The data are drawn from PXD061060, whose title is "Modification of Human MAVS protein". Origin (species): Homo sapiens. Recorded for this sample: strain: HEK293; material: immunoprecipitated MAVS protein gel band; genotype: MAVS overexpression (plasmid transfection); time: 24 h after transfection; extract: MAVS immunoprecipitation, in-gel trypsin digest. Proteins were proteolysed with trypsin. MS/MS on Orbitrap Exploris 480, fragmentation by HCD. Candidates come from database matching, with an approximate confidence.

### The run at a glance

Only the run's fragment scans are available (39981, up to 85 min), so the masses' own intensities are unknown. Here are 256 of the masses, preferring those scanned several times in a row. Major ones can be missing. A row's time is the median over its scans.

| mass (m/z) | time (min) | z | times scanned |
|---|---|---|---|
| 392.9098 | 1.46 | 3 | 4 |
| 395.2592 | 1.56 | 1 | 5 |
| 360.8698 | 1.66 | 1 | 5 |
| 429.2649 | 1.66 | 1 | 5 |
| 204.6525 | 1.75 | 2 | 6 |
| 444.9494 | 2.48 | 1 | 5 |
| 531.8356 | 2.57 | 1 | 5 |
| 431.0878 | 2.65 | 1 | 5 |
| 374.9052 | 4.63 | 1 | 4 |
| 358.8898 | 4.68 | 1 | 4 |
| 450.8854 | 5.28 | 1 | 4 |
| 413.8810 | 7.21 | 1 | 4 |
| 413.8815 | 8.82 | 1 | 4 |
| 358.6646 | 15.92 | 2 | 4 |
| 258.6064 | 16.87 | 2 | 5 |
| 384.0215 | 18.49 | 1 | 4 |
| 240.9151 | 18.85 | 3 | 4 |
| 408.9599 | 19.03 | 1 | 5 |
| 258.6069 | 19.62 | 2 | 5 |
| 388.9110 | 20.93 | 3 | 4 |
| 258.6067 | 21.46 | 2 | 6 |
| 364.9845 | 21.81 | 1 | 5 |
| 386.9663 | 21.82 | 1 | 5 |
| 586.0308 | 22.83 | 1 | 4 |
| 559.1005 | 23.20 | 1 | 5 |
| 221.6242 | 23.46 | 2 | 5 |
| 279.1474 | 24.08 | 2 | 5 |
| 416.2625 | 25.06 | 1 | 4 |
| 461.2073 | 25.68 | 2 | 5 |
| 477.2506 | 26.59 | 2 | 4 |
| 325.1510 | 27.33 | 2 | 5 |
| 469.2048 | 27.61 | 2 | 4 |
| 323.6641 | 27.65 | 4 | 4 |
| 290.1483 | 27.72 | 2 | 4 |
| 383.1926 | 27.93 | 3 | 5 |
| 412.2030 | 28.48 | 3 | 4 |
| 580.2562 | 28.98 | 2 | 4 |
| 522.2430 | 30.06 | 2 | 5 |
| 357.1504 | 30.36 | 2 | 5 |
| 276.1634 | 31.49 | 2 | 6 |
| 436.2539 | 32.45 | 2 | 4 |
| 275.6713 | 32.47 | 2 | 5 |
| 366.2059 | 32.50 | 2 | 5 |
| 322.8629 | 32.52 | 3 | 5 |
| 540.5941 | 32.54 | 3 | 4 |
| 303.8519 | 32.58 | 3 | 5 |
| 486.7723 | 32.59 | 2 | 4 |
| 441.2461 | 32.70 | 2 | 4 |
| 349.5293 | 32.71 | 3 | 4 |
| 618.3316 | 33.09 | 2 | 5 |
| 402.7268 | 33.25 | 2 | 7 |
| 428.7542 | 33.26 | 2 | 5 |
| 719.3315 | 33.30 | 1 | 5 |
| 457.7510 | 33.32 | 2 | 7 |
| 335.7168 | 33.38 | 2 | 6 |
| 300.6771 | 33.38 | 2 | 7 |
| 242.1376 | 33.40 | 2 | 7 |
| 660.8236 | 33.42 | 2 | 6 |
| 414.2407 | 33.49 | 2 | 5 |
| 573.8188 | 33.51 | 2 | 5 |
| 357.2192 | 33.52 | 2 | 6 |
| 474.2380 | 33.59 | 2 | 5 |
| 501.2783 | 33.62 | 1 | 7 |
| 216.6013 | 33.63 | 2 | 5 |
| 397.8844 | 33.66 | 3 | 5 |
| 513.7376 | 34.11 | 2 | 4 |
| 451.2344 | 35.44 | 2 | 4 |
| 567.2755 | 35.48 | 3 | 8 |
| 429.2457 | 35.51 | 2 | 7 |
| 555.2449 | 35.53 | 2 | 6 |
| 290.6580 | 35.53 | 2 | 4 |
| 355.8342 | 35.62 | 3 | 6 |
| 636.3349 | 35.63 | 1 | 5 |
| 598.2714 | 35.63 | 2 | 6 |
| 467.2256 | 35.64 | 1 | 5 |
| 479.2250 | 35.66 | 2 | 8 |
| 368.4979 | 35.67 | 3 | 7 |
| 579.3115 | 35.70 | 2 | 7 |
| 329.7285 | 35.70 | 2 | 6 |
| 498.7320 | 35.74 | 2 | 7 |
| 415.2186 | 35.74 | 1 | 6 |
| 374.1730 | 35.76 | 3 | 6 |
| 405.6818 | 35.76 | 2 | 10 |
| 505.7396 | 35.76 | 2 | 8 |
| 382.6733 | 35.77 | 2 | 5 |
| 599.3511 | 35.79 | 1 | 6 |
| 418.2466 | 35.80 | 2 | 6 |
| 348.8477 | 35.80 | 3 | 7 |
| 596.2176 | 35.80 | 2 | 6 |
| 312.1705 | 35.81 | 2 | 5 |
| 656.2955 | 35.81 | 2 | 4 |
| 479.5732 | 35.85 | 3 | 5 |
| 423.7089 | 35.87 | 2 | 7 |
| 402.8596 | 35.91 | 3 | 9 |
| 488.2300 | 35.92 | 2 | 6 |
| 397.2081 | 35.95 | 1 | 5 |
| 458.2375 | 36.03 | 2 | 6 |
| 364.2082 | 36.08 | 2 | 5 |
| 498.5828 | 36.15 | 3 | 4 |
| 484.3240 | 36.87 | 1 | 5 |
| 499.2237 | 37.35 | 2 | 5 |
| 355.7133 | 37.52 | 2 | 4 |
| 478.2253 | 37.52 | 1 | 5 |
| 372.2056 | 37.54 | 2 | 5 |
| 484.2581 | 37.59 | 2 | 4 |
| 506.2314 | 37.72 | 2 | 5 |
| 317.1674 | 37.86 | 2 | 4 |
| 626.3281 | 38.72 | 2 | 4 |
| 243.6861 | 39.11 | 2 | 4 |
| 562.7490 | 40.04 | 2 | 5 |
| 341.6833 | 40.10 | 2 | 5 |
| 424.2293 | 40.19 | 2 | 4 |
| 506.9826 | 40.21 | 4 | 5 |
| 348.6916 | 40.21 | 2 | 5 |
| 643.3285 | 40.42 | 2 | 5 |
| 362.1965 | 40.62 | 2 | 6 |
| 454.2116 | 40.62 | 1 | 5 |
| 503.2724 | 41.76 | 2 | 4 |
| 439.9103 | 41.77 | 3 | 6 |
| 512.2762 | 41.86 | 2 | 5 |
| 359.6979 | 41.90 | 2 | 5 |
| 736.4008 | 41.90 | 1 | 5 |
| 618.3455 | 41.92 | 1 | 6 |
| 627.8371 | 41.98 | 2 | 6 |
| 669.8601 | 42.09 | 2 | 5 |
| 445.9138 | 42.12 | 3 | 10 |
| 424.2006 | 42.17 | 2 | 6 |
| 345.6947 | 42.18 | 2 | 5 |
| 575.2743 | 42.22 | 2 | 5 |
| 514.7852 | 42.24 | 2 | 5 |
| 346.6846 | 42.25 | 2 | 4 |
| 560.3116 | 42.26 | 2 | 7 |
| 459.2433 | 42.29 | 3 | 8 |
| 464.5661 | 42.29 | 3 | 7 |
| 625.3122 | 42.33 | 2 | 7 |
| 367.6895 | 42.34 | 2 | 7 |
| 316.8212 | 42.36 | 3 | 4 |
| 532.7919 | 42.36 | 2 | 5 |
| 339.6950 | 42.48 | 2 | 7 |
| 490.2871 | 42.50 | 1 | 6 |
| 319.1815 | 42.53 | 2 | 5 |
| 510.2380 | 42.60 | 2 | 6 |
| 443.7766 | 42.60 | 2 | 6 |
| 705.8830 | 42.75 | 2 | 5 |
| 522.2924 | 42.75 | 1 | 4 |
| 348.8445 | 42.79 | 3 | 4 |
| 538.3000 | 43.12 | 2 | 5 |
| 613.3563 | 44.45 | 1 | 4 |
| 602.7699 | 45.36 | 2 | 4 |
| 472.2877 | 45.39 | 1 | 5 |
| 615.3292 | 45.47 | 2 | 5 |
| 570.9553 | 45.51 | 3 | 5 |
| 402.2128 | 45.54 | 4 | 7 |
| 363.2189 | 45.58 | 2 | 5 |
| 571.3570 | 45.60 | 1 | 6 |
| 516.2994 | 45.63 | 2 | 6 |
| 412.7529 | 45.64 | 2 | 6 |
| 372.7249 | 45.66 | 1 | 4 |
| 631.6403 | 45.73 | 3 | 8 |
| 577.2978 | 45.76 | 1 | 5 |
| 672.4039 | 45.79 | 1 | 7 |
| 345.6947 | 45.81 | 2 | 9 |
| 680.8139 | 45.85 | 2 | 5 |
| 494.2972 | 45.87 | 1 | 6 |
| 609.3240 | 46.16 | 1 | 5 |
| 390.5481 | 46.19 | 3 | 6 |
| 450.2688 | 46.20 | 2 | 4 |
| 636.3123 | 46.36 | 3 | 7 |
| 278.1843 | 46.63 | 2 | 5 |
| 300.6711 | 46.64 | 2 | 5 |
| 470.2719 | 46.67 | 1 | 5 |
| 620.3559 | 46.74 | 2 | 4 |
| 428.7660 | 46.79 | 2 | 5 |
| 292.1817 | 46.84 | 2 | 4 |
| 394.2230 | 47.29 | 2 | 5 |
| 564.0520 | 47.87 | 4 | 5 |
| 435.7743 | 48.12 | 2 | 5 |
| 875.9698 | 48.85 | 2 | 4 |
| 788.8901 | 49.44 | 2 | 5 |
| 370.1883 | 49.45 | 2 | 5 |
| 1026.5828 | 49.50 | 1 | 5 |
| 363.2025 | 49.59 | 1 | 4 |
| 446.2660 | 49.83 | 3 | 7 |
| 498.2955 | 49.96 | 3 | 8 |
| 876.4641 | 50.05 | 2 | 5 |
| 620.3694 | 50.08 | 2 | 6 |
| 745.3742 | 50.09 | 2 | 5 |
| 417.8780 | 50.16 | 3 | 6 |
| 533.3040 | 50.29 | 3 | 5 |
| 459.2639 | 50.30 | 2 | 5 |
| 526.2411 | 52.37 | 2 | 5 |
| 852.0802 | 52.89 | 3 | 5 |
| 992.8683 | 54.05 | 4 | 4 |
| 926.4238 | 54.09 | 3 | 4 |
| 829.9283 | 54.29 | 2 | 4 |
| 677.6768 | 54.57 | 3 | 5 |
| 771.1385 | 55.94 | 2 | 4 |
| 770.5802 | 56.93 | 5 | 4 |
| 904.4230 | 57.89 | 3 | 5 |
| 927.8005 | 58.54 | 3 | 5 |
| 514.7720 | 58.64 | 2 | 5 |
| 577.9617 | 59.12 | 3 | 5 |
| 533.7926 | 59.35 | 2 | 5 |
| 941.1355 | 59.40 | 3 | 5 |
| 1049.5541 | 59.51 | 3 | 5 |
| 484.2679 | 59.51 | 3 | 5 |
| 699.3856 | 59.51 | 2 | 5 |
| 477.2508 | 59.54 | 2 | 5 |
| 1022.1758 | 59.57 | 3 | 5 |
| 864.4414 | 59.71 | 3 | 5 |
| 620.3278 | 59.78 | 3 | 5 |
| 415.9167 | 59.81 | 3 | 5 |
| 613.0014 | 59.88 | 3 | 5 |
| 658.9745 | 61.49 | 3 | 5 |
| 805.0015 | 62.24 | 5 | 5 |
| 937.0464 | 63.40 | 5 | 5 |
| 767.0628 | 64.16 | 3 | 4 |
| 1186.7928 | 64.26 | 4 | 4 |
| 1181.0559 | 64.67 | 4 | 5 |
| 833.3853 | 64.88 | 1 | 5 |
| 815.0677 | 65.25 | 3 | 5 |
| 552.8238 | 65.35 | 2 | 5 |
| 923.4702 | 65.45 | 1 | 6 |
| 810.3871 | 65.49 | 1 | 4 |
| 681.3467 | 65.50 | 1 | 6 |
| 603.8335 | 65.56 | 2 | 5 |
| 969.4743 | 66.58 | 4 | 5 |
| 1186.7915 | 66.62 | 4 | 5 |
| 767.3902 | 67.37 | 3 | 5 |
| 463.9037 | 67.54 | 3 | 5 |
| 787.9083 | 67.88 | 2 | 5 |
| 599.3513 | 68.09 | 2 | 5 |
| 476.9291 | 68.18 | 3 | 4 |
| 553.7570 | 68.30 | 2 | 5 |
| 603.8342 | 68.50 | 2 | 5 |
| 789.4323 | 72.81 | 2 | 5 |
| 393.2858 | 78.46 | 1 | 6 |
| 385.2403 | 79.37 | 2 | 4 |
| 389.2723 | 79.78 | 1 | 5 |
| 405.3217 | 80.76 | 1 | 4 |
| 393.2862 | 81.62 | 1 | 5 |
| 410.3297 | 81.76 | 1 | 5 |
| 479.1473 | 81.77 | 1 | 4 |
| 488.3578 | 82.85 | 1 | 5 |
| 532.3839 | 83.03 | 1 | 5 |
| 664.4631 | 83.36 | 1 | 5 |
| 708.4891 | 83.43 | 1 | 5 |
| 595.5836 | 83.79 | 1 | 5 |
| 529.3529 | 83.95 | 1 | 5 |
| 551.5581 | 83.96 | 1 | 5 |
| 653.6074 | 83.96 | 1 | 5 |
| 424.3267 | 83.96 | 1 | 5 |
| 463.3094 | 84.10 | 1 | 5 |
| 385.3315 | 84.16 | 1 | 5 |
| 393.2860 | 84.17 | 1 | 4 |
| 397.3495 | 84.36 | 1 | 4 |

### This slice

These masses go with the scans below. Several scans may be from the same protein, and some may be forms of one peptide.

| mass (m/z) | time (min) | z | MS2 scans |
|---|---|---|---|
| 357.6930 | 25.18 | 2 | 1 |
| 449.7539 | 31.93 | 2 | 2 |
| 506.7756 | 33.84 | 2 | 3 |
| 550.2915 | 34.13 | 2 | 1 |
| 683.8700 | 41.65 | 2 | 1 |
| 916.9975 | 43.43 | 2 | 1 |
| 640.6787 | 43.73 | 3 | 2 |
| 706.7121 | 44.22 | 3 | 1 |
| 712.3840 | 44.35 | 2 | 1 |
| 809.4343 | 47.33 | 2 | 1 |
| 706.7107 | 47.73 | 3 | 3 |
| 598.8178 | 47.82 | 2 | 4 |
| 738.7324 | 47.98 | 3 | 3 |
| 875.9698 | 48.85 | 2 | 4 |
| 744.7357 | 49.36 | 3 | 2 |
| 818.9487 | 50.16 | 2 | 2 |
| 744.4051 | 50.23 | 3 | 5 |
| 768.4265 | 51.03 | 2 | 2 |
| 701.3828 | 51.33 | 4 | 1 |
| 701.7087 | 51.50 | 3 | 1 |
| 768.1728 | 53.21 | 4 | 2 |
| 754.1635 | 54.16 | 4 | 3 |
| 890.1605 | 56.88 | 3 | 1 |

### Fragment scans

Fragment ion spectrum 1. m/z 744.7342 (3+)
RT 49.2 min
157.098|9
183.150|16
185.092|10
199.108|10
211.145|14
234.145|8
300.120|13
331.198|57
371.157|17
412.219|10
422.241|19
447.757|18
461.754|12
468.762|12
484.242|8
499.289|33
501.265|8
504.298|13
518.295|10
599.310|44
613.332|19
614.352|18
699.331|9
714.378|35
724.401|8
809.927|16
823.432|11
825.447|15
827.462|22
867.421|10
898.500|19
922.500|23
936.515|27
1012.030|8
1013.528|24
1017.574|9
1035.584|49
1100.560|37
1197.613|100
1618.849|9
Identified fragments: y12 (1197.613); y3 (331.198); b11 (1035.584); y12++ (599.310); y11 (1100.560); y7 (714.378); y5 (499.289); b10 (936.515); y10 (1013.528); y8 (827.462); int. PPGAV (422.241); y9 (898.500); y6 (613.332); b6 (614.352); int. PSN[Deamidated]A (371.157); a2 (183.150); y17++ (809.927); b2 (211.145); int. PSN[Deamidated] (300.120); b10++ (468.762); int. PS (185.092); b11++ (518.295); int. PT (199.108); b11-H2O (1017.574); y3-H2O++ (157.098); y17 (1618.849); int. PSN[Deamidated]AL (484.242); int. PTSSK (501.265); y2 (234.145)
Peptide call: LPTSSKPPGAVPSN[Deamidated]ALTNPAPSK, probability 99%

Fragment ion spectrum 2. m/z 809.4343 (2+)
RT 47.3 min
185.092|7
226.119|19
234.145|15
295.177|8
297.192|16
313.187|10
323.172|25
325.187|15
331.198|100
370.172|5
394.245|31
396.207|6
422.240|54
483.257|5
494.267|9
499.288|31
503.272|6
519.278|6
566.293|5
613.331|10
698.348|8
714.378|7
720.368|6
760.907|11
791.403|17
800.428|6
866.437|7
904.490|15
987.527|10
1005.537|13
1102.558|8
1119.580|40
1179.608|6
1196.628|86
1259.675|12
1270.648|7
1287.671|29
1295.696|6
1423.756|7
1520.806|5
Against scan 1, this peptide measures about 614.33 Da lighter. Shared peaks include scan 1's y2, y3, y5, y6 and y7.
Identified fragments: y3 (331.198); y12 (1196.628); b5 (422.240); b12 (1119.580); y5 (499.288); a5 (394.245); b14 (1287.671); b4 (323.172); int. PGA (226.119); b9 (791.403); b10 (904.490); int. PGAV (325.187); y2 (234.145); b11 (1005.537); a14 (1259.675); y16++ (760.907); b11-H2O (987.527); y3-H2O (313.187); y6 (613.331); a4 (295.177); b12-NH3 (1102.558); y7 (714.378); b14-NH3 (1270.648); int. PS (185.092); y15 (1423.756); prec-H2O++ (800.428); y13 (1295.696); b8 (720.368); y12-NH3 (1179.608); y16 (1520.806); int. PSNA (370.172); int. PSNAL (483.257)
Peptide call: PPGAVPSNALTNPAPSK, probability 99%

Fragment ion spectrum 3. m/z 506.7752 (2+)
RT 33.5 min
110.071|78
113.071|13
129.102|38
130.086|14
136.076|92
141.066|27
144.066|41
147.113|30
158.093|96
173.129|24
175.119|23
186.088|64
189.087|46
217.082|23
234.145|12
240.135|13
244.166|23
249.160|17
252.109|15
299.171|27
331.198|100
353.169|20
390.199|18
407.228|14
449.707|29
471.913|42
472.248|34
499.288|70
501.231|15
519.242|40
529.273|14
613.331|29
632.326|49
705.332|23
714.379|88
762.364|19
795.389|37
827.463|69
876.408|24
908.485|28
Against scan 2, this peptide measures about 605.32 Da lighter. Recurring here: that scan's y2, y3, y5, y6 and y7. Moved by the same mass: scan 2's b9 to 186.088 (b2 here), b10 to 299.171 (b3 here).
Identified fragments: y3 (331.198); a2 (158.093); y7 (714.379); y5 (499.288); y8 (827.463); b2 (186.088); y1-H2O (129.102); y1 (147.113); y6 (613.331); b3 (299.171); y1-NH3 (130.086); y2 (234.145)
Peptide call: NALTNPAPSK, probability 99%

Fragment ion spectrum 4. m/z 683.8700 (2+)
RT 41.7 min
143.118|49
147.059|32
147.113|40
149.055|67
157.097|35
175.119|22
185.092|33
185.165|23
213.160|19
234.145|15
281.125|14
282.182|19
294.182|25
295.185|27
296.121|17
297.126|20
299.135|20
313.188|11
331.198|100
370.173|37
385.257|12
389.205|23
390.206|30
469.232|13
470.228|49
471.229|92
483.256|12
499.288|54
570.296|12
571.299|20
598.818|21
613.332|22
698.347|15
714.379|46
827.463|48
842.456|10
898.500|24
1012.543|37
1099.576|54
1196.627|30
Relative to scan 2, this peptide measures about 251.13 Da lighter. Recurring here: scan 2's y2, y3, y5, y6, y7 and y12.
Identified fragments: y3 (331.198); y11 (1099.576); y5 (499.288); a2 (143.118); y8 (827.463); y7 (714.379); y1 (147.113); y10 (1012.543); int. PSNA (370.173); int. PS-CO (157.097); int. PS (185.092); y12 (1196.627); y9 (898.500); y6 (613.332); y12++ (598.818); int. PSN (299.135); y2 (234.145); int. PSN-H2O (281.125); int. PSNAL (483.256); y3-H2O (313.188)
Peptide call: AVPSNALTNPAPSK, probability 99%

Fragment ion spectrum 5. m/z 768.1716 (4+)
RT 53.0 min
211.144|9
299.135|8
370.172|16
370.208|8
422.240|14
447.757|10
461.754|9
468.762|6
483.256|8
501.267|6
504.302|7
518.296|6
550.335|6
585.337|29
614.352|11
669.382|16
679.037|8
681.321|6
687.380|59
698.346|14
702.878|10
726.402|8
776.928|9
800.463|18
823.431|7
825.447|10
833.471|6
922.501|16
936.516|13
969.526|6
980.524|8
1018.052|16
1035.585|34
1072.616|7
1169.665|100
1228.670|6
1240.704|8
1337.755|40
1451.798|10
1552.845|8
Identified fragments: y10 (1169.665); y6 (687.380); y12 (1337.755); b11 (1035.585); y10++ (585.337); y7 (800.463); y19++ (1018.052); int. PSNA (370.172); y12++ (669.382); int. PPGAV (422.240); b10 (936.516); b6 (614.352); y13 (1451.798); b15++ (702.878); b2 (211.144); y14++ (776.928); y13++ (726.402); int. PSN (299.135); int. PSK[Carbamidomethyl] (370.208); y19+++ (679.037); y11 (1240.704); int. PSNAL (483.256); y14 (1552.845); y9 (1072.616); int. PTSSK (501.267); b11++ (518.296); b10++ (468.762); y15++ (833.471); y18++ (969.526); y24++ (1228.670)
Peptide call: LPTSSKPPGAVPSNALTNPAPSK[Carbamidomethyl]LPINSTR, probability 40%

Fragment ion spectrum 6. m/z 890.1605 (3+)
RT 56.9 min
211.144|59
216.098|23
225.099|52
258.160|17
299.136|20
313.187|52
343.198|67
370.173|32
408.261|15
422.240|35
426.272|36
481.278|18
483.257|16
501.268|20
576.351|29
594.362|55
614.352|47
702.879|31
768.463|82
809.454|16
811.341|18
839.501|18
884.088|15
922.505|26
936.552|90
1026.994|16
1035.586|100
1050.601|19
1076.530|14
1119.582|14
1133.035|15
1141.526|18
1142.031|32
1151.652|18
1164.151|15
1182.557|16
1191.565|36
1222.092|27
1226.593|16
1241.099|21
Relative to scan 1, the neutral mass is about 436.28 Da heavier. The peaks in common include that scan's b2, b6 and b11.
Identified fragments: b11 (1035.586); y9 (936.552); y7 (768.463); y3 (343.198); b2 (211.144); int. PAPSKL (594.362); int. SKP (313.187); b6 (614.352); int. PSKL (426.272); int. PPGAV (422.240); int. PSNA (370.173); b15++ (702.879); y19-NH3++ (922.505); int. TN (216.098); int. PTSSK (501.268); int. PSN (299.136); y10 (1050.601); y11 (1151.652); y8 (839.501); int. PAPSK (481.278); int. PSNAL (483.257)
Peptide call: LPTSSKPPGAVPSNALTNPAPSKLPIN, probability 90%

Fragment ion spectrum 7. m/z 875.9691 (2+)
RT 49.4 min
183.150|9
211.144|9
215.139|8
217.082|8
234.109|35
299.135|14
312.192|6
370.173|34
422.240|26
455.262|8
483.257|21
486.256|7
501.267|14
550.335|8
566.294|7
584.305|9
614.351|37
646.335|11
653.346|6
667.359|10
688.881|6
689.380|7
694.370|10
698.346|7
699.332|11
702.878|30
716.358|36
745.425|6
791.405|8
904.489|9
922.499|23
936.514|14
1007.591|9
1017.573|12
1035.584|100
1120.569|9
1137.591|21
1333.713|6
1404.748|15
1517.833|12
Relative to scan 6, this peptide measures about 917.54 Da lighter. The peaks in common include that scan's b2, b6, b11 and b15++. Shifted by that mass: that scan's y11 to 234.109 (y2 here).
Identified fragments: b11 (1035.584); b6 (614.351); y7 (716.358); y2 (234.109); int. PSNA (370.173); b15++ (702.878); int. PPGAV (422.240); y12 (1137.591); int. PSNAL (483.257); b15 (1404.748); int. PTSSK (501.267); b10 (936.514); int. PSN (299.135); b16 (1517.833); b11-H2O (1017.573); y7-NH3 (699.332); b14++ (667.359); a2 (183.150); int. PSNALT (584.305); a11 (1007.591); y12-NH3 (1120.569); b2 (211.144); y2-NH3 (217.082); int. LT (215.139); b5 (486.256); y7-H2O (698.346); b3 (312.192); b14 (1333.713)
Peptide call: LPTSSKPPGAVPSNALTN, probability 99%

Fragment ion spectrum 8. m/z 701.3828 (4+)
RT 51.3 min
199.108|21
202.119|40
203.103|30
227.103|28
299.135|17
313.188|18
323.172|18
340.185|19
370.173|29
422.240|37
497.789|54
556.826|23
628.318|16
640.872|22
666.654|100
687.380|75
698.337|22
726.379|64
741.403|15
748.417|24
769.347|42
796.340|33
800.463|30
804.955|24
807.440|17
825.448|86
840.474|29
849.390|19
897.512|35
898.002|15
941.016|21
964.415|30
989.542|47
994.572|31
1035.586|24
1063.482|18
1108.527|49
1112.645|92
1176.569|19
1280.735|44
Identified fragments: y10 (1112.645); b9 (825.448); y6 (687.380); b8 (726.379); y19++ (989.542); y12 (1280.735); int. PPGAV (422.240); y7 (800.463); int. PSNA (370.173); y16++ (840.474); y15++ (804.955); y14++ (748.417); y10++ (556.826); y12++ (640.872); y18++ (941.016); int. SKP (313.188); int. PPGA (323.172); int. PSN (299.135); b9-H2O (807.440)
Peptide call: TSSKPPGAVPSNALTNPAPSKLPINSTR, probability 90%

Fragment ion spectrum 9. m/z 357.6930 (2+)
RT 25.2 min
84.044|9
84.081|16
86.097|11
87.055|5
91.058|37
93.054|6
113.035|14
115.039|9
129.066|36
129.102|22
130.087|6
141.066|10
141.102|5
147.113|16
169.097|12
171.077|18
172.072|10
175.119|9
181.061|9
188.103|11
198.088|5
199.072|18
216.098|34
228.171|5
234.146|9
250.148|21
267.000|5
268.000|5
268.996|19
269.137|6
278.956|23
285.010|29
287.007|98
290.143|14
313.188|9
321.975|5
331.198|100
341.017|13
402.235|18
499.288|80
Compared with scan 3, this peptide measures about 298.16 Da lighter. The peaks in common include that scan's y1, y2, y3 and y5.
Identified fragments: y3 (331.198); y5 (499.288); b2 (216.098); y1-H2O (129.102); y5++ (250.148); y4 (402.235); b2-NH3 (199.072); Imm-K-NH3 (84.081); y1 (147.113); int. PA (169.097); a2 (188.103); y2 (234.146); y3-H2O (313.188); y1-NH3 (130.087); b2-H2O (198.088); Imm-N (87.055); int. PA-CO (141.102)
Peptide call: TNPAPSK, probability 99%

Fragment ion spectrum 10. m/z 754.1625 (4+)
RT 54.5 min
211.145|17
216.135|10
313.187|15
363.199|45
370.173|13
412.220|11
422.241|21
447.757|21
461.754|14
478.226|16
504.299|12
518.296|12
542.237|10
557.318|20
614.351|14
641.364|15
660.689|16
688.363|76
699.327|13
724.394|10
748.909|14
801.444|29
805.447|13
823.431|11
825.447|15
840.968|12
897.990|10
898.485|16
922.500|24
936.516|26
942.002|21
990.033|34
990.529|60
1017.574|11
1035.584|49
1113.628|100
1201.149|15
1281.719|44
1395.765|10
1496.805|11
Against scan 1, this peptide measures about 781.44 Da heavier. Recurring here: that scan's b2, b6, b10, b11 and b11++. Shifted by that mass, divided by the ion's charge: scan 1's y12++ to 990.033 (y19++ here).
Identified fragments: y10 (1113.628); y6 (688.363); b21-H2O++ (990.529); b11 (1035.584); y3 (363.199); y12 (1281.719); y19++ (990.033); y7 (801.444); b10 (936.516); b20-H2O++ (942.002); int. PPGAV (422.241); y10++ (557.318); b2 (211.145); y4 (478.226); y17++ M+1 (898.485); int. SKP (313.187); y12++ (641.364); b6 (614.351); y14++ (748.909); int. PSNA (370.173); y15++ (805.447); b11++ (518.296); y16++ (840.968); b11-H2O (1017.574); y14 (1496.805); y13 (1395.765); int. SK (216.135); y17++ (897.990)
Peptide call: LPTSSKPPGAVPSNALTNPAPSKLPIN[Deamidated]STR, probability 99%

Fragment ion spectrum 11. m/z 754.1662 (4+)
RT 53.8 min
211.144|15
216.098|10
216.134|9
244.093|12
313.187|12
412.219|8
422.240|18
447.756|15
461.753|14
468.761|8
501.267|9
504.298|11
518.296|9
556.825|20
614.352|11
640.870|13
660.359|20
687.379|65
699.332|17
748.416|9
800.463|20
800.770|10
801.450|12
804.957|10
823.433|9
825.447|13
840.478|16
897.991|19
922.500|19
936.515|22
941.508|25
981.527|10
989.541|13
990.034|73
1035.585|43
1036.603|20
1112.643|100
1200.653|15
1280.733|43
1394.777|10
The same precursor as scan 10. A modification may sit on another residue here, which would move the fragments between the two sites. Shared peaks include scan 10's b2, b6, b10, b11, b11++, y17++ and y19++.
Identified fragments: y10 (1112.643); y19++ (990.034); y6 (687.379); b11 (1035.585); y12 (1280.733); y18++ (941.508); b10 (936.515); y7 (800.463); y19+++ (660.359); y10++ (556.825); y17++ (897.991); int. PPGAV (422.240); y16++ (840.478); y24++ (1200.653); b2 (211.144); y12++ (640.870); int. SKP (313.187); b6 (614.352); y15++ (804.957); y13 (1394.777); y24+++ (800.770); int. TN (216.098); y19-NH3++ (981.527); y14++ (748.416); b11++ (518.296); int. PTSSK (501.267); int. SK (216.134); b10++ (468.761); int. PINS (412.219)
Peptide call: LPTSSKPPGAVPSN[Deamidated]ALTNPAPSKLPINSTR, probability 90%

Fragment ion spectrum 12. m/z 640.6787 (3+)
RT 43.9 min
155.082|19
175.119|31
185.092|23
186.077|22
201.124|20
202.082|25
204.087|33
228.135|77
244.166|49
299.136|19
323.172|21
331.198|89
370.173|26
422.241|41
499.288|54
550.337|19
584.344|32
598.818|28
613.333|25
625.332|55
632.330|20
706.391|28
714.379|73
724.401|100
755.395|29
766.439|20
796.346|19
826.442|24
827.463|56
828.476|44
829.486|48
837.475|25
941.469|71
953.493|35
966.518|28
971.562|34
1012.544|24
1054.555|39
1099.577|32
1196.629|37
Relative to scan 2, the neutral mass is about 302.16 Da heavier. The peaks in common include scan 2's y3, y5, y6, y7 and y12. Moved by the same mass: that scan's b4 to 625.332 (b7 here), b5 to 724.401 (b8 here).
Identified fragments: b8 (724.401); y3 (331.198); int. GAV (228.135); y7 (714.379); y8 (827.463); b7 (625.332); y5 (499.288); int. PPGAV (422.241); y12 (1196.629); y11 (1099.577); b8-H2O (706.391); y12++ (598.818); int. PSNA (370.173); y6 (613.333); int. SN (202.082); y10 (1012.544); int. PS (185.092); int. PPGA (323.172); int. PG (155.082); int. PSN (299.136)
Peptide call: SSKPPGAVPSNALTNPAPSK, probability 90%

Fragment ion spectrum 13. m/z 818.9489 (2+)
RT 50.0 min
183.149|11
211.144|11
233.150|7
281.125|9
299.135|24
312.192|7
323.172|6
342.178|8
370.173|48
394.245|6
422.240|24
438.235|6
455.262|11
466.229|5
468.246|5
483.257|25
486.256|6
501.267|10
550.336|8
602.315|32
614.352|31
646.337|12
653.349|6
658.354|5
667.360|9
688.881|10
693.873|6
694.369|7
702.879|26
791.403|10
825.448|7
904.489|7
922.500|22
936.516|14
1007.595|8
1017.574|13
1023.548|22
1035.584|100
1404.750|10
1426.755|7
Relative to scan 7, the neutral mass is about 114.04 Da lighter. Shared peaks include scan 7's b3, b5, b6, b10, b11, b14++, b15 and b15++. Moved by the same mass: that scan's y7 to 602.315 (y6 here), y12 to 1023.548 (y11 here).
Identified fragments: b11 (1035.584); int. PSNA (370.173); y6 (602.315); b6 (614.352); b15++ (702.879); int. PSNAL (483.257); int. PPGAV (422.240); int. PSN (299.135); y11 (1023.548); b10 (936.516); b11-H2O (1017.574); b2 (211.144); a2 (183.149); b15 (1404.750); int. PTSSK (501.267); b14++ (667.360); int. PSN-H2O (281.125); a11 (1007.595); b15-H2O++ M+1 (694.369); y2 (233.150); b3 (312.192); y15 (1426.755); b15-H2O++ (693.873); b5 (486.256); int. PPGA (323.172); b5-H2O (468.246); b14-H2O++ (658.354)
Peptide call: LPTSSKPPGAVPSNALT, probability 99%

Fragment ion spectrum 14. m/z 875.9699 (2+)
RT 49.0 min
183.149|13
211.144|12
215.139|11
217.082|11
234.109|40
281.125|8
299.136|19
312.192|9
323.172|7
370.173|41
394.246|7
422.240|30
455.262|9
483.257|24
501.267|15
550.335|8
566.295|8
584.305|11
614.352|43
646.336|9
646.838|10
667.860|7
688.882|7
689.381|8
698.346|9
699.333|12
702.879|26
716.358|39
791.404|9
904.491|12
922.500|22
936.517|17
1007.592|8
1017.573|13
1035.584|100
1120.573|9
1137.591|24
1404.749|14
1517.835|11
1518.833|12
Same precursor as scan 7 and at about the same time. Shared peaks include that scan's b10, b11, b15, b15++, b16, y2, y7 and y12.
Identified fragments: b11 (1035.584); b6 (614.352); int. PSNA (370.173); y2 (234.109); y7 (716.358); int. PPGAV (422.240); b15++ (702.879); int. PSNAL (483.257); y12 (1137.591); int. PSN (299.136); b10 (936.517); int. PTSSK (501.267); b15 (1404.749); b11-H2O (1017.573); a2 (183.149); b2 (211.144); b16 M+1 (1518.833); y7-NH3 (699.333); int. LT (215.139); y2-NH3 (217.082); int. PSNALT (584.305); b16 (1517.835); y12-NH3 (1120.573); y7-H2O (698.346); b3 (312.192); a11 (1007.592); int. PSN-H2O (281.125); y14-H2O++ (667.860); int. PPGA (323.172)
Peptide call: LPTSSKPPGAVPSNALTN, probability 90%

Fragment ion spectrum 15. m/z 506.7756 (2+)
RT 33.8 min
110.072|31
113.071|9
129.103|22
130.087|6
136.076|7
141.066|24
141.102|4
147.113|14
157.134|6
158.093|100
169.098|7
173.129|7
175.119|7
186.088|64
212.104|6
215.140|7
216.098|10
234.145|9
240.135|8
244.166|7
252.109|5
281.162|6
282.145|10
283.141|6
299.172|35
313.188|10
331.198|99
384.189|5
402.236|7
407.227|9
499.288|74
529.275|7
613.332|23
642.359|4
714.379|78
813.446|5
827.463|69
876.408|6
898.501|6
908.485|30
Same precursor as scan 3 and at about the same time. The peaks in common include scan 3's b3, y1, y2, y3, y5, y6, y7 and y8.
Identified fragments: a2 (158.093); y3 (331.198); y7 (714.379); y5 (499.288); y8 (827.463); b2 (186.088); b3 (299.172); y6 (613.332); y1-H2O (129.103); y1 (147.113); int. TN (216.098); b3-NH3 (282.145); y3-H2O (313.188); y2 (234.145); int. LT (215.140); y4 (402.236); int. PA (169.098); int. NP (212.104); int. NPA (283.141); y1-NH3 (130.087); b3-H2O (281.162); y9 (898.501); int. TNPA (384.189); int. PA-CO (141.102)
Peptide call: NALTNPAPSK, probability 99%

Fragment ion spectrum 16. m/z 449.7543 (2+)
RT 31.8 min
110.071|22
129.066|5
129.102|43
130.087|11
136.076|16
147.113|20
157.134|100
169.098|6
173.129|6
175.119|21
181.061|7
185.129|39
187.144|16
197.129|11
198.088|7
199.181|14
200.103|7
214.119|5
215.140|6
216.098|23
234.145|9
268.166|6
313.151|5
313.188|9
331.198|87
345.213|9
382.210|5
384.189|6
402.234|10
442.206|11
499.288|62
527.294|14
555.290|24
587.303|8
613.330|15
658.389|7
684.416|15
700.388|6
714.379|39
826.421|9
Against scan 3, this peptide measures about 114.04 Da lighter. The peaks in common include scan 3's y1, y2, y3, y5, y6 and y7. Moved by the same mass: that scan's b3 to 185.129 (b2 here).
Identified fragments: a2 (157.134); y3 (331.198); y5 (499.288); y1-H2O (129.102); b2 (185.129); y7 (714.379); int. TN (216.098); y1 (147.113); int. LT-CO (187.144); y6 (613.330); int. LT-H2O (197.129); y1-NH3 (130.087); y4 (402.234); y3-H2O (313.188); y2 (234.145); int. TN-H2O (198.088); int. TNPA (384.189); int. LT (215.140); b3-H2O (268.166); int. PA (169.098); int. TNP (313.151); b4-H2O (382.210)
Peptide call: ALTNPAPSK, probability 99%

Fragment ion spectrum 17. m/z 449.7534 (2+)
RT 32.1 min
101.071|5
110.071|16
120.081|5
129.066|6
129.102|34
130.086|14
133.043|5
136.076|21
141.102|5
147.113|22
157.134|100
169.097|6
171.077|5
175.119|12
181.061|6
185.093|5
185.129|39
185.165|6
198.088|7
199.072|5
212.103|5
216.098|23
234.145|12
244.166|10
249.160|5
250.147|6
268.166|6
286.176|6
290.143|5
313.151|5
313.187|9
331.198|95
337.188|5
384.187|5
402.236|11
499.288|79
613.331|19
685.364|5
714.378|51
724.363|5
Same precursor as scan 16 and at about the same time. Recurring here: scan 16's b2, y1, y2, y3, y4, y5, y6 and y7.
Identified fragments: a2 (157.134); y3 (331.198); y5 (499.288); y7 (714.378); b2 (185.129); y1-H2O (129.102); int. TN (216.098); y1 (147.113); y6 (613.331); y1-NH3 (130.086); y2 (234.145); y4 (402.236); y3-H2O (313.187); int. TN-H2O (198.088); b3-H2O (268.166); b3 (286.176); int. PA (169.097); y5++ (250.147); int. NP (212.103); int. TNPA (384.187); int. PS (185.093); int. TNP (313.151); int. PA-CO (141.102)
Peptide call: ALTNPAPSK, probability 99%

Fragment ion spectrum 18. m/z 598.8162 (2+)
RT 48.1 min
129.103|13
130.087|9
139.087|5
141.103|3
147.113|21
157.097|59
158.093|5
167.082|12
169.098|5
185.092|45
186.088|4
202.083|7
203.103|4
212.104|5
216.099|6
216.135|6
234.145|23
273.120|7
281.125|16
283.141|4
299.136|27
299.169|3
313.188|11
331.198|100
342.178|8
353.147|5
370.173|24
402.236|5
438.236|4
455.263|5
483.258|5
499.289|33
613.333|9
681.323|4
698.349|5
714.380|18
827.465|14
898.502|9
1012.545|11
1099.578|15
Compared with scan 4, this peptide measures about 170.11 Da lighter. Recurring here: scan 4's y3, y5, y6, y7, y8, y9, y10 and y11.
Identified fragments: y3 (331.198); a2 (157.097); b2 (185.092); y5 (499.289); b3 (299.136); b4 (370.173); y2 (234.145); y1 (147.113); y7 (714.380); b3-H2O (281.125); y11 (1099.578); y8 (827.465); y1-H2O (129.103); b2-H2O (167.082); y10 (1012.545); y3-H2O (313.188); y1-NH3 (130.087); y9 (898.502); y6 (613.333); a4 (342.178); int. SN (202.083); int. SNA (273.120); int. TN (216.099); y2-H2O (216.135); b7 (698.349); y4 (402.236); a5 (455.263); b5 (483.258); int. NA-CO (158.093); int. NP (212.104); int. PA (169.098); b4-NH3 (353.147); int. NA (186.088); b7-NH3 (681.323); int. NPA (283.141); int. PA-CO (141.103)
Peptide call: PSNALTNPAPSK, probability 99%

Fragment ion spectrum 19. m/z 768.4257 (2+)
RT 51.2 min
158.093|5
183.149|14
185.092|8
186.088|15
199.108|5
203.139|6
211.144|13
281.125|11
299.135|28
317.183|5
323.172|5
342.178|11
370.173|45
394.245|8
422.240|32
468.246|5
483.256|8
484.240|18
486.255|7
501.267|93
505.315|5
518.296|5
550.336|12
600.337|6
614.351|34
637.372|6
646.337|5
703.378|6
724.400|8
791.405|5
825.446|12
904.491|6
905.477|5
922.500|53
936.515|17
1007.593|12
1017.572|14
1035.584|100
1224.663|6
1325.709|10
Compared with scan 13, this peptide measures about 101.05 Da lighter. The peaks in common include that scan's b2, b5, b6, b10 and b11. Moved by the same mass: scan 13's y6 to 501.267 (y5 here), y11 to 922.500 (y10 here), y15 to 1325.709 (y14 here).
Identified fragments: b11 (1035.584); y5 (501.267); y10 (922.500); int. PSNA (370.173); b6 (614.351); int. PPGAV (422.240); int. PSN (299.135); y5-NH3 (484.240); b10 (936.515); int. NA (186.088); b11-H2O (1017.572); a2 (183.149); b2 (211.144); y9 (825.446); a11 (1007.593); int. PSN-H2O (281.125); y14 (1325.709); int. PS (185.092); y5-H2O (483.256); b5 (486.255); y2 (203.139); y13 (1224.663); y6 (600.337); y10-H2O (904.491); y10-NH3 (905.477); int. PPGA (323.172); int. PT (199.108); y3 (317.183); b11++ (518.296); int. NA-CO (158.093); b5-H2O (468.246)
Peptide call: LPTSSKPPGAVPSNAL, probability 99%

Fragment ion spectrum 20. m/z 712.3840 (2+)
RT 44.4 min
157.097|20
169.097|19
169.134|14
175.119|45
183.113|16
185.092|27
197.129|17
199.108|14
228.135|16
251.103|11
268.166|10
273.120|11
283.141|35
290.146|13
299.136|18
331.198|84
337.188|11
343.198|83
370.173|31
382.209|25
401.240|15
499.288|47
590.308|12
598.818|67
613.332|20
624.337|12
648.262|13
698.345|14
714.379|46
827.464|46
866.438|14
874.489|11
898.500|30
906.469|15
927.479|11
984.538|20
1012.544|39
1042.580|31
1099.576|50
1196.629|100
Compared with scan 4, this peptide measures about 57.03 Da heavier. The peaks in common include scan 4's y6, y7, y8, y9, y10, y11, y12 and y12++.
Identified fragments: y12 (1196.629); y3 (331.198); y12++ (598.818); y11 (1099.576); y5 (499.288); y7 (714.379); y8 (827.464); y10 (1012.544); int. NPA (283.141); int. PSNA (370.173); y9 (898.500); int. PS (185.092); y6 (613.332); int. PS-CO (157.097); int. PA (169.097); int. PSN (299.136); int. VP (197.129); b3 (228.135); int. VP-CO (169.134); y12-NH3++ (590.308); int. SNA (273.120); int. AVP (268.166)
Peptide call: GAVPSNALTNPAPSK, probability 99%

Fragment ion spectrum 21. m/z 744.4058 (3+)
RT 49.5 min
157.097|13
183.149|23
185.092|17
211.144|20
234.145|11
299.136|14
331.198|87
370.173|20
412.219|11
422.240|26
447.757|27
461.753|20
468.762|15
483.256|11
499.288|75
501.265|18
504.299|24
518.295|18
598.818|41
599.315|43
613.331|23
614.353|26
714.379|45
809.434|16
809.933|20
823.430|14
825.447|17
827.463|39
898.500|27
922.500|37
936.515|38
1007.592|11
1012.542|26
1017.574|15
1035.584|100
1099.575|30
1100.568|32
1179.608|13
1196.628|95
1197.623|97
Compared with scan 1, the neutral mass is about 0.99 Da lighter. Shared peaks include that scan's b11++, y2, y3, y5, y6, y7, y8 and y9. Shifted by that mass, divided by the ion's charge: that scan's y10 to 1012.542, y11 to 1099.575, y12 to 1196.628, y12++ to 598.818, y17++ to 809.434.
Identified fragments: b11 (1035.584); y12 M+1 (1197.623); y12 (1196.628); y3 (331.198); y5 (499.288); y7 (714.379); y12++ M+1 (599.315); y12++ (598.818); y8 (827.463); b10 (936.515); y11 (1099.575); y9 (898.500); b6 (614.353); y10 (1012.542); int. PPGAV (422.240); a2 (183.149); y6 (613.331); y17++ M+1 (809.933); b2 (211.144); int. PSNA (370.173); b11++ (518.295); int. PTSSK (501.265); int. PS (185.092); y17++ (809.434); b10++ (468.762); b11-H2O (1017.574); int. PSN (299.136); y3-H2O++ (157.097); y12-NH3 (1179.608); int. PSNAL (483.256); a11 (1007.592); y2 (234.145)
Peptide call: LPTSSKPPGAVPSNALTNPAPSK, probability 99%

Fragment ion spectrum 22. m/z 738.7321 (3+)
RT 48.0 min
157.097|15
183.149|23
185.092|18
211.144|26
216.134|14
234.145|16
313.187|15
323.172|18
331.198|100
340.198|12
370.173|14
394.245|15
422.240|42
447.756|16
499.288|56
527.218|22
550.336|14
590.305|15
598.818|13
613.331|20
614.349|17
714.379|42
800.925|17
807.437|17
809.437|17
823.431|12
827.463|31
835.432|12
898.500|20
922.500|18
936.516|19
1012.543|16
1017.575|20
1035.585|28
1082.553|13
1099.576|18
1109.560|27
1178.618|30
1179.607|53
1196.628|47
Identified fragments: no assignments
Peptide call: no confident match

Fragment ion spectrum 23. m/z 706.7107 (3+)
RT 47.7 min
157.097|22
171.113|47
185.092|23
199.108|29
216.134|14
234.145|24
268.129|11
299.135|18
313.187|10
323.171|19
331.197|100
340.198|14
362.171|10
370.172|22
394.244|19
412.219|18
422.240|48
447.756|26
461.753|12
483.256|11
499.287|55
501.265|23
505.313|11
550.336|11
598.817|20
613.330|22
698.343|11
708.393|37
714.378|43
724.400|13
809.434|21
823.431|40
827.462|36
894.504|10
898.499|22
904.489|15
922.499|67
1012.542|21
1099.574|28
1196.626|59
Relative to scan 21, the neutral mass is about 113.09 Da lighter. The peaks in common include scan 21's y7, y8, y9, y10, y11, y12, y12++ and y17++. Shifted by that mass, divided by the ion's charge: that scan's b6 to 501.265 (b5 here), b10 to 823.431 (b9 here), b10++ to 412.219 (b9++ here), b11 to 922.499 (b10 here), b11++ to 461.753 (b10++ here).
Identified fragments: y3 (331.197); b10 (922.499); y12 (1196.626); y5 (499.287); int. PPGAV (422.240); a2 (171.113); y7 (714.378); b9 (823.431); y8 (827.462); b2 (199.108); y11 (1099.574); y2 (234.145); int. PS (185.092); b5 (501.265); y6 (613.330); int. PSNA (370.172); y3-H2O++ (157.097); y9 (898.499); y10 (1012.542); y17++ (809.434); y12++ (598.817); int. PPGA (323.171); b9++ (412.219); int. PSN (299.135); b10-H2O (904.489); y2-H2O (216.134); b10++ (461.753); b3-H2O (268.129); b5-H2O (483.256); y3-H2O (313.187); a10 (894.504)
Peptide call: PTSSKPPGAVPSNALTNPAPSK, probability 99%

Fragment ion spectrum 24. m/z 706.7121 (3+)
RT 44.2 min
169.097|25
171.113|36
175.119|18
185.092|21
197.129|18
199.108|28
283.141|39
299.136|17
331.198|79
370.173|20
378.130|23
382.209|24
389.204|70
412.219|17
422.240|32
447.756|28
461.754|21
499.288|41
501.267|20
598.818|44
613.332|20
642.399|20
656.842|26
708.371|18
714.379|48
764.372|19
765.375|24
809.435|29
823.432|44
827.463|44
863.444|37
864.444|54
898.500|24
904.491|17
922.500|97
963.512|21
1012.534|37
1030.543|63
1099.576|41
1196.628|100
The same precursor as scan 23, but 4 min earlier. The peaks in common include scan 23's y6, y7, y8, y9, y11, y12, y12++ and y17++.
Identified fragments: y12 (1196.628); b10 (922.500); y3 (331.198); y7 (714.379); y12++ (598.818); y8 (827.463); b9 (823.432); y11 (1099.576); y5 (499.288); int. NPA (283.141); a2 (171.113); int. PPGAV (422.240); y17++ (809.435); b2 (199.108); int. PA (169.097); y9 (898.500); int. PS (185.092); b10++ (461.754); int. PSNA (370.173); b5 (501.267); y6 (613.332); int. VP (197.129); int. PSN (299.136); b10-H2O (904.491); b9++ (412.219)
Peptide call: PTSSKPPGAVPSNALTNPAPSK, probability 99%

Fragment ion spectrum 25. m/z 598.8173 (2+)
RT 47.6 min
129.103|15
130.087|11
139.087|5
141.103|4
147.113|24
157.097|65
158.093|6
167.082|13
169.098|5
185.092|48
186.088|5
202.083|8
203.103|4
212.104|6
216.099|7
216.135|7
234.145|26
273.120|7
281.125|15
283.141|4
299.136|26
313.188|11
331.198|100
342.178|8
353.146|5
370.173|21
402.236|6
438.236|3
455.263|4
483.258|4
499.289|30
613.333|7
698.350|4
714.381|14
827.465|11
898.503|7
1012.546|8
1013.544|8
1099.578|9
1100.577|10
Same precursor as scan 18 and at about the same time. Recurring here: that scan's y4, y5, y6, y7, y8, y9, y10 and y11.
Identified fragments: y3 (331.198); a2 (157.097); b2 (185.092); y5 (499.289); b3 (299.136); y2 (234.145); y1 (147.113); b4 (370.173); b3-H2O (281.125); y1-H2O (129.103); y7 (714.381); b2-H2O (167.082); y3-H2O (313.188); y1-NH3 (130.087); y8 (827.465); y11 M+1 (1100.577); y11 (1099.578); int. SN (202.083); y10 M+1 (1013.544); y10 (1012.546); a4 (342.178); int. TN (216.099); y6 (613.333); y9 (898.503); int. SNA (273.120); y2-H2O (216.135); int. NP (212.104); int. NA-CO (158.093); y4 (402.236); int. PA (169.098); int. NA (186.088); b4-NH3 (353.146); a5 (455.263); b7 (698.350); int. PA-CO (141.103); b5 (483.258); int. NPA (283.141)
Peptide call: PSNALTNPAPSK, probability 99%

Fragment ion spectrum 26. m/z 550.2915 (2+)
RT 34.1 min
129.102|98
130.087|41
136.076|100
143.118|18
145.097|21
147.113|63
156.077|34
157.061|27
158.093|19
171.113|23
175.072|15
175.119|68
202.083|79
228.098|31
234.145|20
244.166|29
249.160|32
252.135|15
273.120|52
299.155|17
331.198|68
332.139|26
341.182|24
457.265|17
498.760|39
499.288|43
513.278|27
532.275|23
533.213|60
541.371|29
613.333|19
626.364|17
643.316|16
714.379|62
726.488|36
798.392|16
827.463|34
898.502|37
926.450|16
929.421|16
Compared with scan 15, the neutral mass is about 87.03 Da heavier. Shared peaks include that scan's y1, y2, y3, y5, y6, y7, y8 and y9. Shifted by that mass: that scan's b2 to 273.120 (b3 here).
Identified fragments: y1-H2O (129.102); b2 (202.083); y3 (331.198); y1 (147.113); y7 (714.379); b3 (273.120); y5 (499.288); y1-NH3 (130.087); y9 (898.502); y8 (827.463); y2 (234.145); y6 (613.333)
Peptide call: SNALTNPAPSK, probability 99%

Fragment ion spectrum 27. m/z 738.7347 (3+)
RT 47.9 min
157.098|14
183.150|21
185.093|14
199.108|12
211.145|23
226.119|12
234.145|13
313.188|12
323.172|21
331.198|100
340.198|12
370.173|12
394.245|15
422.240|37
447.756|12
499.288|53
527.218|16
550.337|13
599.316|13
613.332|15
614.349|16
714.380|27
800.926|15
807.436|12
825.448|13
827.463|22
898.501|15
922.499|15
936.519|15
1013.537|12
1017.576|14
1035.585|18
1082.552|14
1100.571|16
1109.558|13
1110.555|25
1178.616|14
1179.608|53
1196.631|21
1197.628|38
Identified fragments: y3 (331.198); y12 (1179.608); y5 (499.288); int. PPGAV (422.240); y7 (714.380); b2 (211.145); y8 (827.463); a2 (183.150); int. PPGA (323.172); b11 (1035.585); b6 (614.349); y9 (898.501); b10 (936.519); y6 (613.332); y17++ (800.926); b11-H2O (1017.576); int. PS (185.093); y11 (1082.552); y3-H2O++ (157.098); y2 (234.145); y3-H2O (313.188); int. PGA (226.119); int. PT (199.108)
Peptide call: LPTSSKPPGAVPSN[Ammonia-loss]ALTNPAPSK, probability 40%

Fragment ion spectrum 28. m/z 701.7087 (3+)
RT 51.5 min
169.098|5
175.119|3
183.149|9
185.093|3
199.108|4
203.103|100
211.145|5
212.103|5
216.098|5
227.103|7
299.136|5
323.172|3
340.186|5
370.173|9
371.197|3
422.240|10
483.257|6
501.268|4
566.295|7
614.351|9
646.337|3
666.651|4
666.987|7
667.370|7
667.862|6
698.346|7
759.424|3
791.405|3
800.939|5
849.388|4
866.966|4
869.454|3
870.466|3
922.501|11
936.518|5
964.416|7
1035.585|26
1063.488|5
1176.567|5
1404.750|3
Compared with scan 21, this peptide measures about 128.09 Da lighter. The peaks in common include scan 21's b2, b6, b10 and b11. Shifted by that mass: scan 21's y3 to 203.103 (y2 here), y5 to 371.197 (y4 here).
Identified fragments: y2 (203.103); b11 (1035.585); int. PPGAV (422.240); b6 (614.351); int. PSNA (370.173); a2 (183.149); int. PSNAL (483.257); int. NP (212.103); int. PA (169.098); b2 (211.145); int. PSN (299.136); b17-H2O++ (800.939); b10 (936.518); int. TN (216.098); int. PT (199.108); int. PTSSK (501.268); b18++ (866.966); int. PPGA (323.172); y2-H2O (185.093); b15 (1404.750); b16++ (759.424); y4 (371.197)
Peptide call: LPTSSKPPGAVPSNALTNPAPS, probability 90%

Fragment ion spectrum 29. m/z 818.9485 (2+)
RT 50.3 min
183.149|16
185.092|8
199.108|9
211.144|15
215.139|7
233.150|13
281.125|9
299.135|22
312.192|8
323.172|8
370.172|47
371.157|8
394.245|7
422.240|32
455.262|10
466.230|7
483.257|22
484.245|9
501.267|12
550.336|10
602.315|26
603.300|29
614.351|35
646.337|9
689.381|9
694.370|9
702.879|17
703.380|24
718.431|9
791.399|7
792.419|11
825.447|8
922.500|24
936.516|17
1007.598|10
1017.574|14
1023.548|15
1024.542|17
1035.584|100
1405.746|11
The same precursor as scan 13 and at about the same time. Recurring here: that scan's b3, b6, b10, b11, b15++, y2, y6 and y11.
Identified fragments: b11 (1035.584); int. PSNA (370.172); b6 (614.351); int. PPGAV (422.240); y6 (602.315); b15++ M+1 (703.380); int. PSN (299.135); int. PSNAL (483.257); b10 (936.516); y11 M+1 (1024.542); b15++ (702.879); a2 (183.149); b2 (211.144); y11 (1023.548); b11-H2O (1017.574); y2 (233.150); int. PTSSK (501.267); int. PSN-H2O (281.125); int. PT (199.108); int. PPGA (323.172); int. PS (185.092); b3 (312.192); y2-H2O (215.139)
Peptide call: LPTSSKPPGAVPSNALT, probability 90%

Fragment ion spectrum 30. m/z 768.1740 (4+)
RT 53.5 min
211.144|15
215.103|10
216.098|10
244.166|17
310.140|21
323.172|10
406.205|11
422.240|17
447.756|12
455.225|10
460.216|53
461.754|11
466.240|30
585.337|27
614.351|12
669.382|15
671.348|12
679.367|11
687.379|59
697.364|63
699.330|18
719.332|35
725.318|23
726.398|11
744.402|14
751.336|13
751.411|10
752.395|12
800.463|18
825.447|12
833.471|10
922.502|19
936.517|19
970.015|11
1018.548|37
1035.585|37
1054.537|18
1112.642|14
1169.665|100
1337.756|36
Identified fragments: y10 (1169.665); y6 (687.379); y4-NH3 (460.216); b11 (1035.585); y12 (1337.756); y10++ (585.337); b10 (936.517); y7 (800.463); int. PPGAV (422.240); b2 (211.144); y12++ (669.382); b6 (614.351); y13++ (726.398); int. TN (216.098); y15++ (833.471); int. PPGA (323.172)
Peptide call: LPTSSKPPGAVPSNALTNPAPSK[Carbamidomethyl]LPINSTR, probability 40%

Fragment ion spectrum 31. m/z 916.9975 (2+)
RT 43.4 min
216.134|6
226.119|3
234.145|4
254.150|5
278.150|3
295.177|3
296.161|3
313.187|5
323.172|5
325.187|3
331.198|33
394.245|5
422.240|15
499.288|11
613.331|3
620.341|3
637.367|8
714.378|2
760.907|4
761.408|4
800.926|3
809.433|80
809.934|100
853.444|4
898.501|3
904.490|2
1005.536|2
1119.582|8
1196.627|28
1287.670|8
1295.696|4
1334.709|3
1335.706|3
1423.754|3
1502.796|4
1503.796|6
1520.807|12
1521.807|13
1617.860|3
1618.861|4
Relative to scan 12, this peptide measures about 87.03 Da lighter. Shared peaks include that scan's y3, y5, y6, y7 and y12. Shifted by that mass: that scan's b8 to 637.367 (b7 here).
Identified fragments: y17++ M+1 (809.934); y17++ (809.433); y3 (331.198); y12 (1196.627); int. PPGAV (422.240); y16 M+1 (1521.807); y16 (1520.807); y5 (499.288); b7 (637.367); b2 (216.134); b16 M+1 (1503.796); int. PPGA (323.172); b3 (313.187); y16++ M+1 (761.408); b16 (1502.796); y16++ (760.907); y13 (1295.696); y2 (234.145); y17 M+1 (1618.861); y6 (613.331); b3-H2O (295.177); b7-NH3 (620.341); b14 M+1 (1335.706); b14 (1334.709); y17-NH3++ (800.926); y17 (1617.860); int. PGAV (325.187); y15 (1423.754); int. PGA (226.119); b3-NH3 (296.161); y9 (898.501); y7 (714.378)
Peptide call: SKPPGAVPSNALTNPAPSK, probability 99%

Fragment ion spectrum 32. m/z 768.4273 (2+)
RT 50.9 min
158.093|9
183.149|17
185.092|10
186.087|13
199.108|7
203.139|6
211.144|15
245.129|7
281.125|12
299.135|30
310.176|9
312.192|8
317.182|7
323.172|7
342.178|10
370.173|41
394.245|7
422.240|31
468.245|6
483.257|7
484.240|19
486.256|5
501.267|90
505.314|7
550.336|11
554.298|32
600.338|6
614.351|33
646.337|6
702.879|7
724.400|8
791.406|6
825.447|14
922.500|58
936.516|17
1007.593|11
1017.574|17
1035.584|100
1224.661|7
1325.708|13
Same precursor as scan 19 and at about the same time. Shared peaks include scan 19's y2, y3, y5, y6, y9, y10, y13 and y14.
Identified fragments: b11 (1035.584); y5 (501.267); y10 (922.500); int. PSNA (370.173); b6 (614.351); int. PPGAV (422.240); int. PSN (299.135); y5-NH3 (484.240); a2 (183.149); b11-H2O (1017.574); b10 (936.516); b2 (211.144); y9 (825.447); int. NA (186.087); y14 (1325.708); int. PSN-H2O (281.125); a11 (1007.593); int. PS (185.092); int. NA-CO (158.093); b3 (312.192); y5-H2O (483.257); y3 (317.182); int. PT (199.108); y13 (1224.661); int. PPGA (323.172); b15++ (702.879); y6 (600.338); b5-H2O (468.245); y2 (203.139); b5 (486.256)
Peptide call: LPTSSKPPGAVPSNAL, probability 99%

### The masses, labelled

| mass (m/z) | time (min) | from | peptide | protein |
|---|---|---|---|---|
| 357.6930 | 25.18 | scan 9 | TNPAPSK | MAVS |
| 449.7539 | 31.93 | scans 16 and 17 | ALTNPAPSK | MAVS |
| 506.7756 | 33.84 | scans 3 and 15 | NALTNPAPSK | MAVS |
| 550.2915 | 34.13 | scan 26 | SNALTNPAPSK | MAVS |
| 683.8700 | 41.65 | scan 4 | AVPSNALTNPAPSK | MAVS |
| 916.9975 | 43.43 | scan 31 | SKPPGAVPSNALTNPAPSK | MAVS |
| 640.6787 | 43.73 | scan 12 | SSKPPGAVPSNALTNPAPSK | MAVS |
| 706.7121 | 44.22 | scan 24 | PTSSKPPGAVPSNALTNPAPSK | MAVS |
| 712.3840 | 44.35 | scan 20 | GAVPSNALTNPAPSK | MAVS |
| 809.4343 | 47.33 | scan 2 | PPGAVPSNALTNPAPSK | MAVS |
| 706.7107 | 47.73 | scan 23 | PTSSKPPGAVPSNALTNPAPSK | MAVS |
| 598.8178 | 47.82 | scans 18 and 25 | PSNALTNPAPSK | MAVS |
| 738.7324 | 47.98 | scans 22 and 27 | LPTSSKPPGAVPSN[Ammonia-loss]ALTNPAPSK (only a guess) | MAVS, if the peptide is right |
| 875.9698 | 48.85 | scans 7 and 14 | LPTSSKPPGAVPSNALTN | MAVS |
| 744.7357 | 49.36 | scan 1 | LPTSSKPPGAVPSN[Deamidated]ALTNPAPSK | MAVS |
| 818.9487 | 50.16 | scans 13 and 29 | LPTSSKPPGAVPSNALT | MAVS |
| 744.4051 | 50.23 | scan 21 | LPTSSKPPGAVPSNALTNPAPSK | MAVS |
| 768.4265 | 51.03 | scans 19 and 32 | LPTSSKPPGAVPSNAL | MAVS |
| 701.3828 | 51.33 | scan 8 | TSSKPPGAVPSNALTNPAPSKLPINSTR | MAVS |
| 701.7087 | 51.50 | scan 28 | LPTSSKPPGAVPSNALTNPAPS | MAVS |
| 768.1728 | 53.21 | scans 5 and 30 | LPTSSKPPGAVPSNALTNPAPSK[Carbamidomethyl]LPINSTR (only a guess) | MAVS, if the peptide is right |
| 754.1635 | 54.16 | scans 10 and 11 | LPTSSKPPGAVPSNALTNPAPSKLPIN[Deamidated]STR | MAVS |
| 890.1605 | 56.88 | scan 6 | LPTSSKPPGAVPSNALTNPAPSKLPIN | MAVS |

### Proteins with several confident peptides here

- Scans 1, 2, 3, 4, 6, 7, 8, 9, 10, 11, 12, 13, 14, 15, 16, 17, 18, 19, 20, 21, 23, 24, 25, 26, 28, 29, 31 and 32: 19 peptides of Mitochondrial antiviral-signaling protein (MAVS, Q7Z434). These scans cover residues 326-355 of its 540 residues. Scans 5, 27 and 30 may belong here too.